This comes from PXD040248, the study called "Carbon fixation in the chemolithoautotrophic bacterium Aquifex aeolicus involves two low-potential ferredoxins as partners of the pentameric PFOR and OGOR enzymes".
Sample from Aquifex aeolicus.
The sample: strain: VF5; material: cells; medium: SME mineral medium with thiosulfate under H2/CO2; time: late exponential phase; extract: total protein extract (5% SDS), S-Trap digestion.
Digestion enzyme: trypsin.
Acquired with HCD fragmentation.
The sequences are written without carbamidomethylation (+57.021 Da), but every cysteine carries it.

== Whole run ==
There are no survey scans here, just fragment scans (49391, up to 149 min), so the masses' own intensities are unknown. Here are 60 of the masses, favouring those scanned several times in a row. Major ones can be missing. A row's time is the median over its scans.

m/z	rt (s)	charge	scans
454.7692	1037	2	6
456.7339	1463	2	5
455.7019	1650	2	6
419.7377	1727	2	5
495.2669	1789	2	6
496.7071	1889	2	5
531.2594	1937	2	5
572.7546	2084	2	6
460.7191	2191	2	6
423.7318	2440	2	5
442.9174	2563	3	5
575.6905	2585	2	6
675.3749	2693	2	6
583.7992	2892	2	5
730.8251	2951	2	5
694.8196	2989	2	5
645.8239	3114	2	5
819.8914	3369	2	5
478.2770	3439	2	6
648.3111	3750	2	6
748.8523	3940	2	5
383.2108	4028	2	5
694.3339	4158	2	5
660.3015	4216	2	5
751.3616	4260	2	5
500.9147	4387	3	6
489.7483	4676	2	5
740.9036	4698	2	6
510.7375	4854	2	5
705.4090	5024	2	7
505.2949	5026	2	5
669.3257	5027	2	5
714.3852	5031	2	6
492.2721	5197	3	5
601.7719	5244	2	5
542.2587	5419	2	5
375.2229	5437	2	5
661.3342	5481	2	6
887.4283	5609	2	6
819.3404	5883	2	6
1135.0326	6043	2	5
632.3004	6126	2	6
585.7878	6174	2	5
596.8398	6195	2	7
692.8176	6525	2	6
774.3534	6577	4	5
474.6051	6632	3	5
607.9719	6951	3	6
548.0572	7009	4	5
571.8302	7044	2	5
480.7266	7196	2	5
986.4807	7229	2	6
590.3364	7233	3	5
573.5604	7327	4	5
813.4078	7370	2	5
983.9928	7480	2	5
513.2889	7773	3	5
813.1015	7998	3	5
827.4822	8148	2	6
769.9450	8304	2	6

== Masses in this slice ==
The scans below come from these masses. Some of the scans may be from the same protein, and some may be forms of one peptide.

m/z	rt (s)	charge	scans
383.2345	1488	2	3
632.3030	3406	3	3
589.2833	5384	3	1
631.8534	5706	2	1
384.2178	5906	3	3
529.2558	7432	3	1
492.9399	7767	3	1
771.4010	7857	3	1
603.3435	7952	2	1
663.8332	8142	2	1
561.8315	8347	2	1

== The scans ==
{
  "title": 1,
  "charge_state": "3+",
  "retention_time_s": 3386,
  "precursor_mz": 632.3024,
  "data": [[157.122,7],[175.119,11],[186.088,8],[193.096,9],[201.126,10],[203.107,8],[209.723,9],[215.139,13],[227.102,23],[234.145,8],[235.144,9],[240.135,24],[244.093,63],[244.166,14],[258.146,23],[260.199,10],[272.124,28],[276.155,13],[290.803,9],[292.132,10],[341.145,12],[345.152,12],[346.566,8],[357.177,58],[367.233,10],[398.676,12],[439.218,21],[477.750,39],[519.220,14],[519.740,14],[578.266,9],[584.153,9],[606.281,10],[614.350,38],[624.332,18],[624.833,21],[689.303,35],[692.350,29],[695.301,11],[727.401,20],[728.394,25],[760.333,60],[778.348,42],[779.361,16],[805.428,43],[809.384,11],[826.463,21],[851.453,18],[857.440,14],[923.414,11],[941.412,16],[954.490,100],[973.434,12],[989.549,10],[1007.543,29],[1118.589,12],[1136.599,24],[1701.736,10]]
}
Ion assignments: [(260.199, "y2"), (614.350, "y5"), (728.394, "y6"), (857.440, "y7"), (954.490, "y8"), (477.750, "y8++"), (227.102, "b2"), (778.348, "b8"), (941.412, "b9"), (519.740, "b10++"), (689.303, "b7-H2O"), (345.152, "b7-H2O++"), (760.333, "b8-H2O"), (923.414, "b9-H2O"), (341.145, "internal PEN"), (578.266, "internal PSHAGQ"), (695.301, "internal PENPQE")]
Interpretation: EPSHAGQAYPENPQELK - probable
From: MEMO1 family protein aq_1336 (aq_1336, O67355)
Likely interfering peptide: KEGVDVVVYEK [z=2] - b2 258.146, y2 276.155, y3 439.218, b7 727.401, b8 826.463, y7 851.453, y9 1007.543

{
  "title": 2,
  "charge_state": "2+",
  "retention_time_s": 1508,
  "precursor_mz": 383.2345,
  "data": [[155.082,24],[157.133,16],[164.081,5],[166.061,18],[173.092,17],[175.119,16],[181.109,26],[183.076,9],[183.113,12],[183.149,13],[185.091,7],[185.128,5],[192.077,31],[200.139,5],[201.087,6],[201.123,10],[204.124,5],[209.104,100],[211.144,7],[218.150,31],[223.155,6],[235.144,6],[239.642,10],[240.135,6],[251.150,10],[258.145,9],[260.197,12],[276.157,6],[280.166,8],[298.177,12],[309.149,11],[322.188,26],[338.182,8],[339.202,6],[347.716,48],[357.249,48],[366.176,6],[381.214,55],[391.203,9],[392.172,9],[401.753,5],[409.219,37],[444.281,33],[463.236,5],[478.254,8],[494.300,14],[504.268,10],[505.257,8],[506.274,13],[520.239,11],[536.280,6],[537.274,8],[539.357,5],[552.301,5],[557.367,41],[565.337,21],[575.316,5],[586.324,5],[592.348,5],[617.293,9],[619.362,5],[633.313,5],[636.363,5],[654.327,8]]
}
Ion assignments: none made
Interpretation: no confident match

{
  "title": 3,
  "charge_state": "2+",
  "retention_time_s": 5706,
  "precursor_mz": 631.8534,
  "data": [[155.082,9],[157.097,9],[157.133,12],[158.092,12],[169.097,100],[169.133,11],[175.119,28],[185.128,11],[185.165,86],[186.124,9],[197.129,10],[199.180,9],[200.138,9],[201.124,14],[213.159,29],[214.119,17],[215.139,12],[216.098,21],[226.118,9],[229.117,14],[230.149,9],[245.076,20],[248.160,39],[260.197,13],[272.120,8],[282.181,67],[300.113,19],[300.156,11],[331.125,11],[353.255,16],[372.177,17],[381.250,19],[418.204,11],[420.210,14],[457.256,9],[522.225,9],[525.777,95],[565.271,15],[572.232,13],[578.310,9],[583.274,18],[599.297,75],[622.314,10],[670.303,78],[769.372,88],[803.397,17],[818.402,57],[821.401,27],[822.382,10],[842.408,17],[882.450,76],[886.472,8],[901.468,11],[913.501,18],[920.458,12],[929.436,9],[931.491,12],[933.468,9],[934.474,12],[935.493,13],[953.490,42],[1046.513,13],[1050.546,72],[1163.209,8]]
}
Ion assignments: [(248.160, "y2"), (420.210, "y4"), (583.274, "y5"), (670.303, "y6"), (769.372, "y7"), (882.450, "y8"), (953.490, "y9"), (1050.546, "y10"), (525.777, "y10++"), (213.159, "b2"), (381.250, "b4"), (230.149, "y2-H2O"), (185.165, "a2"), (353.255, "a4"), (157.133, "internal AI-CO"), (169.097, "internal PA"), (185.128, "internal AI"), (282.181, "internal IPA")]
Interpretation: VIPAIVSYGDTK - secure
From: MEMO1 family protein aq_1336 (aq_1336, O67355)

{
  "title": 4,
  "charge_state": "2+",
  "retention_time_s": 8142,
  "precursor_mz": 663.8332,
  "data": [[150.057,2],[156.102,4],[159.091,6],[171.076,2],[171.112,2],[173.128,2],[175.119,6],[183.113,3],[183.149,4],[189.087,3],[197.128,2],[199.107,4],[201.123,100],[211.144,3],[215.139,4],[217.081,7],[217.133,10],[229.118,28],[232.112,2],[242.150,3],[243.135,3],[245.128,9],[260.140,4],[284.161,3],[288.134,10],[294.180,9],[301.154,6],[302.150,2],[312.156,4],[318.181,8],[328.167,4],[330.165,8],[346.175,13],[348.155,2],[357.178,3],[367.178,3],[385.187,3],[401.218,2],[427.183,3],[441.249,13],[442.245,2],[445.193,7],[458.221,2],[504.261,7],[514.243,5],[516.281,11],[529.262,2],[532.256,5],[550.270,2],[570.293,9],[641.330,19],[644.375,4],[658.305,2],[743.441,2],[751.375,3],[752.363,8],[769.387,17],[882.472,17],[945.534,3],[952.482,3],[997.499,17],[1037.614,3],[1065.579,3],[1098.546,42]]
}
Ion assignments: [(294.180, "y2"), (441.249, "y3"), (570.293, "y4"), (641.330, "y5"), (769.387, "y6"), (882.472, "y7"), (997.499, "y8"), (1098.546, "y9"), (229.118, "b2"), (330.165, "b3"), (445.193, "b4"), (751.375, "y6-H2O"), (752.363, "y6-NH3"), (312.156, "b3-H2O"), (427.183, "b4-H2O"), (201.123, "a2"), (189.087, "internal TD-CO"), (197.128, "internal IT-H2O"), (215.139, "internal IT"), (217.081, "internal TD"), (242.150, "internal LQ"), (348.155, "internal AEF"), (357.178, "internal DLQ"), (458.221, "internal TDLQ")]
Interpretation: DITDLQAEFFK - secure
From: MEMO1 family protein aq_1336 (aq_1336, O67355)

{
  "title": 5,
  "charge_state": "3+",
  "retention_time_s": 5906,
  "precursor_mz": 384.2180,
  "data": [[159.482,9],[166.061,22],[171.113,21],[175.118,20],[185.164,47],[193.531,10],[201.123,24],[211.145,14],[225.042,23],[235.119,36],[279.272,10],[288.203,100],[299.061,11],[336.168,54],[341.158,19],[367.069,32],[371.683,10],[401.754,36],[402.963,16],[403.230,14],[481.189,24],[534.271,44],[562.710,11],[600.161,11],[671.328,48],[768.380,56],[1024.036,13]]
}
Ion assignments: [(175.118, "y1"), (288.203, "y2"), (403.230, "y3"), (534.271, "y4"), (671.328, "y5"), (336.168, "y5++"), (768.380, "y6"), (171.113, "b2"), (235.119, "internal PH"), (481.189, "internal PHMD")]
Interpretation: GILVPHMDLR - secure
From: MEMO1 family protein aq_1336 (aq_1336, O67355)

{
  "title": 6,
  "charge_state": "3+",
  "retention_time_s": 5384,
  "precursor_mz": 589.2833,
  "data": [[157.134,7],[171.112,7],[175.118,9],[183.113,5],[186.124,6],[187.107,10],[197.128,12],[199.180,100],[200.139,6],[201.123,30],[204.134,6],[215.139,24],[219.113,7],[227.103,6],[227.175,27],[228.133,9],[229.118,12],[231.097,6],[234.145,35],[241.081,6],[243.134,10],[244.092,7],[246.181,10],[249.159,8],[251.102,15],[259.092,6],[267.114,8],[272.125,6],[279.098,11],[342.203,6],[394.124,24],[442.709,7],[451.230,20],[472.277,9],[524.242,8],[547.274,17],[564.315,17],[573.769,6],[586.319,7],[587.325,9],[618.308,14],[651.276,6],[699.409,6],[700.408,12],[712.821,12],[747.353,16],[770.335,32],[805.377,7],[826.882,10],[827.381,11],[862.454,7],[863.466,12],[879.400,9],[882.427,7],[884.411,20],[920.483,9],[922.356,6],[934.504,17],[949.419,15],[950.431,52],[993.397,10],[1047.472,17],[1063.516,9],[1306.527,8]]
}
Ion assignments: [(234.145, "y2"), (547.274, "y5"), (618.308, "y6"), (747.353, "y7"), (884.411, "y8"), (442.709, "y8++"), (1047.472, "y9"), (524.242, "y9++"), (712.821, "y12++"), (770.335, "y13++"), (826.882, "y14++"), (227.175, "b2"), (342.203, "b3"), (882.427, "b7"), (199.180, "a2"), (394.124, "internal DYD"), (827.381, "y14++ 13C")]
Interpretation: LLDYDVYHEAPTDSK - secure
From: MEMO1 family protein aq_1336 (aq_1336, O67355)

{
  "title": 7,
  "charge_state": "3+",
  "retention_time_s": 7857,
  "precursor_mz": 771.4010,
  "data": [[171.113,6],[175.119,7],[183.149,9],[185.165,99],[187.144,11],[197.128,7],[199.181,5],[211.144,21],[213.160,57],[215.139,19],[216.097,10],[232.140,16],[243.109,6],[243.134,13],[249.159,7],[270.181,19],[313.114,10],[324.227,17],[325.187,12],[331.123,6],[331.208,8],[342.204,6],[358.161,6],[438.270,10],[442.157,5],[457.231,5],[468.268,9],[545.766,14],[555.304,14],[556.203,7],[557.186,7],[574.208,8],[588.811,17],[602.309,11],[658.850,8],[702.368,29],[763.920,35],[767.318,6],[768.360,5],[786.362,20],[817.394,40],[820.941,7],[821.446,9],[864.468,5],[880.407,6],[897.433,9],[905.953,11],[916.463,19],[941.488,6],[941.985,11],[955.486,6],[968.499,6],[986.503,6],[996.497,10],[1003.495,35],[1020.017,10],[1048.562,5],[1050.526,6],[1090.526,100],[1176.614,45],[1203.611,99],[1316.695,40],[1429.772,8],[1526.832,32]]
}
Ion assignments: [(175.119, "y1"), (232.140, "y2"), (331.208, "y3"), (468.268, "y4"), (555.304, "y5"), (702.368, "y6"), (817.394, "y7"), (916.463, "y8"), (1003.495, "y9"), (1090.526, "y10"), (545.766, "y10++"), (1203.611, "y11"), (602.309, "y11++"), (1316.695, "y12"), (658.850, "y12++"), (1429.772, "y13"), (1526.832, "y14"), (763.920, "y14++"), (820.941, "y15++"), (1050.526, "y19++"), (213.160, "b2"), (342.204, "b3"), (457.231, "b4"), (786.362, "b7"), (996.497, "b9"), (185.165, "a2"), (968.499, "a9"), (183.149, "internal PL-CO"), (211.144, "internal PL"), (215.139, "internal LE-CO"), (216.097, "internal SQ"), (243.109, "internal QN"), (243.134, "internal LE"), (313.114, "internal DSQ-H2O"), (324.227, "internal PLI"), (325.187, "internal NPL"), (331.123, "internal DSQ"), (358.161, "internal LED"), (438.270, "internal NPLI"), (821.446, "y15++ 13C")]
Interpretation: VLEDSQNPLIISSVDFSHVGR - secure
From: MEMO1 family protein aq_1336 (aq_1336, O67355)

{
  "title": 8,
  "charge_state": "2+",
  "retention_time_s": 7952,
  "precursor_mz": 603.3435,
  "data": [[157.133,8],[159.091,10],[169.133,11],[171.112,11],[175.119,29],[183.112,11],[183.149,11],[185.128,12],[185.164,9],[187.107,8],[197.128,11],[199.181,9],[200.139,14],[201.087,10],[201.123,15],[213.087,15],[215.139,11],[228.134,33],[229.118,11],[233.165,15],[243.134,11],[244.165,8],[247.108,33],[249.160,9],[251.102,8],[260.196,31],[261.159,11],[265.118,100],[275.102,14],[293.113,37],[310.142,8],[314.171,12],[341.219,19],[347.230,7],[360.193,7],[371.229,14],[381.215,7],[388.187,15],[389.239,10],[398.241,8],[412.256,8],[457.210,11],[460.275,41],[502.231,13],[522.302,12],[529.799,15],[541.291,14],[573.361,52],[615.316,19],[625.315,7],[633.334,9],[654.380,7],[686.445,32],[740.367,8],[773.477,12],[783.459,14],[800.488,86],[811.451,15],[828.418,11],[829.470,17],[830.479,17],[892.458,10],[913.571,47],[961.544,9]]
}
Ion assignments: [(260.196, "y2"), (389.239, "y3"), (460.275, "y4"), (573.361, "y5"), (686.445, "y6"), (800.488, "y7"), (913.571, "y8"), (293.113, "b2"), (371.229, "y3-H2O"), (783.459, "y7-NH3"), (275.102, "b2-H2O"), (388.187, "b3-H2O"), (502.231, "b4-H2O"), (615.316, "b5-H2O"), (265.118, "a2"), (157.133, "internal LA-CO"), (185.128, "internal LA"), (200.139, "internal IN-CO"), (201.087, "internal AE"), (215.139, "internal EL-CO"), (228.134, "internal IN"), (243.134, "internal EL"), (314.171, "internal LAE"), (341.219, "internal INL"), (412.256, "internal NLLA")]
Interpretation: EYINLLAELK - secure
From: MEMO1 family protein aq_1336 (aq_1336, O67355)

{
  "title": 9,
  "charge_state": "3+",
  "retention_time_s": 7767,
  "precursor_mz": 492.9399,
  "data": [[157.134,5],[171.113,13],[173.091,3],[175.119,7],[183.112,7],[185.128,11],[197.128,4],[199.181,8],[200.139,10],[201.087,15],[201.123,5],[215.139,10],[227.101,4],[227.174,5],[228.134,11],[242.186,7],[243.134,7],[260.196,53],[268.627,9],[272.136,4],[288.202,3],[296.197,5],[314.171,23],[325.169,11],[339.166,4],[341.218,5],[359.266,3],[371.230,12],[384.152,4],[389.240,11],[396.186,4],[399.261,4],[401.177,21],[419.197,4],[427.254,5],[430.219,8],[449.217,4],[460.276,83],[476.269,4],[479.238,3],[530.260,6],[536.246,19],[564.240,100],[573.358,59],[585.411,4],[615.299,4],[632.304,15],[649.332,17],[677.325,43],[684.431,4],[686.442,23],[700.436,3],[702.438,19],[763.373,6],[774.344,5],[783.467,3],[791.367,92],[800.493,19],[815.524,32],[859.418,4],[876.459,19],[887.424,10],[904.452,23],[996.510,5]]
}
Relative to scan 8, this peptide measures about 271.13 Da heavier. Shared peaks include scan 8's y2, y3, y4, y5, y6 and y7. Moved by the same mass: that scan's b2 to 564.240 (b4 here).
Ion assignments: [(260.196, "y2"), (389.240, "y3"), (460.276, "y4"), (573.358, "y5"), (686.442, "y6"), (800.493, "y7"), (272.136, "b2"), (401.177, "b3"), (564.240, "b4"), (677.325, "b5"), (339.166, "b5++"), (791.367, "b6"), (396.186, "b6++"), (904.452, "b7"), (242.186, "y2-H2O"), (371.230, "y3-H2O"), (783.467, "y7-NH3"), (384.152, "b3-NH3"), (774.344, "b6-NH3"), (887.424, "b7-NH3"), (536.246, "a4"), (649.332, "a5"), (763.373, "a6"), (876.459, "a7"), (157.134, "internal LA-CO"), (173.091, "internal AE-CO"), (185.128, "internal LA"), (199.181, "internal LL-CO"), (200.139, "internal IN-CO"), (201.087, "internal AE"), (215.139, "internal EL-CO"), (227.174, "internal LL"), (228.134, "internal IN"), (243.134, "internal EL"), (314.171, "internal LAE"), (341.218, "internal INL"), (427.254, "internal LLAE"), (449.217, "internal REY")]
Interpretation: DREYINLLAELK - secure
From: MEMO1 family protein aq_1336 (aq_1336, O67355)

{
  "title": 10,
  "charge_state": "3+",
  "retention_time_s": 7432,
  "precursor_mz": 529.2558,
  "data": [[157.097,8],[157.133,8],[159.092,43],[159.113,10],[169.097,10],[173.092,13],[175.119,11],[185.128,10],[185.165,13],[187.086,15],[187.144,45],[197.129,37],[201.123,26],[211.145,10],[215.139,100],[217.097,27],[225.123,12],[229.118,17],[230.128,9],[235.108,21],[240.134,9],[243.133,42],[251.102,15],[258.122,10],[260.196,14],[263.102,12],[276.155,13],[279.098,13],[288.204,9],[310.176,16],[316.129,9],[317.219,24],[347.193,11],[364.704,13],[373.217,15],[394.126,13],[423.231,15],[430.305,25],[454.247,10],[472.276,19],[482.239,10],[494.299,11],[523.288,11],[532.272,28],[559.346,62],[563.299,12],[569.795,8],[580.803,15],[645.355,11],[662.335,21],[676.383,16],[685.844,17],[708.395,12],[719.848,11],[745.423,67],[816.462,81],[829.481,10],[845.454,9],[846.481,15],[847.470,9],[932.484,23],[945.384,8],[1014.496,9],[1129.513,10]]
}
Ion assignments: [(310.176, "y2"), (494.299, "y4"), (708.395, "y6"), (845.454, "y7"), (423.231, "y7++"), (932.484, "y8"), (523.288, "y9++"), (580.803, "y10++"), (662.335, "y11++"), (719.848, "y12++"), (263.102, "b2"), (235.108, "a2")]
Interpretation: FDYDLSHDVLAYK - probable
From: MEMO1 family protein aq_1336 (aq_1336, O67355)

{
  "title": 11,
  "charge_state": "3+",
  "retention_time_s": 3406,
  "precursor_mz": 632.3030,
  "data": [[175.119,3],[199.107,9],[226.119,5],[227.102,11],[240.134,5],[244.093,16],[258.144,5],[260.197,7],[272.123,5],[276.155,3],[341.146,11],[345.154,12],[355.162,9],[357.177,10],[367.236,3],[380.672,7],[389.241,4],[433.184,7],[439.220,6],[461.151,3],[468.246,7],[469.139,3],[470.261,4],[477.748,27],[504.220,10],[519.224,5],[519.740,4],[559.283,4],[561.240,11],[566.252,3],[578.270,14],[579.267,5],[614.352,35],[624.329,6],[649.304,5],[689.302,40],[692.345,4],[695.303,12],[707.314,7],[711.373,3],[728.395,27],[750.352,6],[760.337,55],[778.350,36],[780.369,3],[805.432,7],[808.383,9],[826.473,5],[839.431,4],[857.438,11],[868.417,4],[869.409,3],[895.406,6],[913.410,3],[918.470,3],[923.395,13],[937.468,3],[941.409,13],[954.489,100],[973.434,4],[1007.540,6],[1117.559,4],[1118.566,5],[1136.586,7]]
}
Same precursor as scan 1 and at about the same time. Recurring here: that scan's b9, b10++, y2, y5, y6, y7, y8 and y8++.
Ion assignments: [(260.197, "y2"), (389.241, "y3"), (614.352, "y5"), (728.395, "y6"), (857.438, "y7"), (954.489, "y8"), (477.748, "y8++"), (1117.559, "y9"), (559.283, "y9++"), (227.102, "b2"), (707.314, "b7"), (778.350, "b8"), (941.409, "b9"), (519.740, "b10++"), (711.373, "y6-NH3"), (839.431, "y7-H2O"), (937.468, "y8-NH3"), (433.184, "b4-H2O"), (504.220, "b5-H2O"), (561.240, "b6-H2O"), (689.302, "b7-H2O"), (345.154, "b7-H2O++"), (760.337, "b8-H2O"), (380.672, "b8-H2O++"), (923.395, "b9-H2O"), (199.107, "a2"), (750.352, "a8"), (226.119, "internal PQ"), (244.093, "internal EN"), (341.146, "internal PEN"), (355.162, "internal PQE"), (468.246, "internal PQEL"), (578.270, "internal PSHAGQ"), (695.303, "internal PENPQE")]
Interpretation: EPSHAGQAYPENPQELK - secure
From: MEMO1 family protein aq_1336 (aq_1336, O67355)
Likely interfering peptide: KEGVDVVVYEK [z=2] - b2 258.144, y2 276.155, y3 439.220, b8 826.473, y9 1007.540, y10 1136.586

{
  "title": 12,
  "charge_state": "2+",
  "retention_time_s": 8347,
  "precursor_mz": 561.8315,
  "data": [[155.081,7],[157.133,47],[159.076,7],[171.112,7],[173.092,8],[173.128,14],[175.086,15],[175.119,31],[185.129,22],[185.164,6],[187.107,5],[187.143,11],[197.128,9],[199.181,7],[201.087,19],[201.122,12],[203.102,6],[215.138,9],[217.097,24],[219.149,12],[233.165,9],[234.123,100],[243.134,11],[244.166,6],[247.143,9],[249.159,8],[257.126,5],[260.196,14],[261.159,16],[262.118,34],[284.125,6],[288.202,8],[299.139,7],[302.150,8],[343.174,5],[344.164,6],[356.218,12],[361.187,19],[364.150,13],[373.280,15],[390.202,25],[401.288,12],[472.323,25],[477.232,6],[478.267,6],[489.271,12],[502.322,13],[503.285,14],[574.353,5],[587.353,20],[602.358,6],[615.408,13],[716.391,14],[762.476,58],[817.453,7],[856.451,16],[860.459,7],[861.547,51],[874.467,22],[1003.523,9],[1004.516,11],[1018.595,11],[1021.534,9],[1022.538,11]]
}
Ion assignments: [(260.196, "y2"), (373.280, "y3"), (502.322, "y4"), (615.408, "y5"), (762.476, "y6"), (861.547, "y7"), (262.118, "b2"), (361.187, "b3"), (343.174, "b3-H2O"), (344.164, "b3-NH3"), (234.123, "a2"), (356.218, "internal LEI"), (390.202, "internal FLE"), (489.271, "internal VFLE"), (503.285, "internal FLEI")]
Interpretation: NFVFLEILK - secure
From: MEMO1 family protein aq_1336 (aq_1336, O67355)

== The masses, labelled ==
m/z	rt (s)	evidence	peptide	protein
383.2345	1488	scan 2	unassigned	-
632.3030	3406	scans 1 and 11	EPSHAGQAYPENPQELK	aq_1336
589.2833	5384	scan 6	LLDYDVYHEAPTDSK	aq_1336
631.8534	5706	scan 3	VIPAIVSYGDTK	aq_1336
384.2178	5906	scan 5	GILVPHMDLR	aq_1336
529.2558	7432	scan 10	FDYDLSHDVLAYK	aq_1336
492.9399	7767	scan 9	DREYINLLAELK	aq_1336
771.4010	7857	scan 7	VLEDSQNPLIISSVDFSHVGR	aq_1336
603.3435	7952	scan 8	EYINLLAELK	aq_1336
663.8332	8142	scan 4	DITDLQAEFFK	aq_1336
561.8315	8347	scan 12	NFVFLEILK	aq_1336

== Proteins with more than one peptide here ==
- Scans 1, 3, 4, 5, 6, 7, 8, 9, 10, 11 and 12: 10 peptides of MEMO1 family protein aq_1336 (aq_1336, O67355). These scans cover residues 47-57, 104-120, 138-147, 210-222, 243-254, 266-286, 300-311, 334-342 and 351-365 of its 374 residues.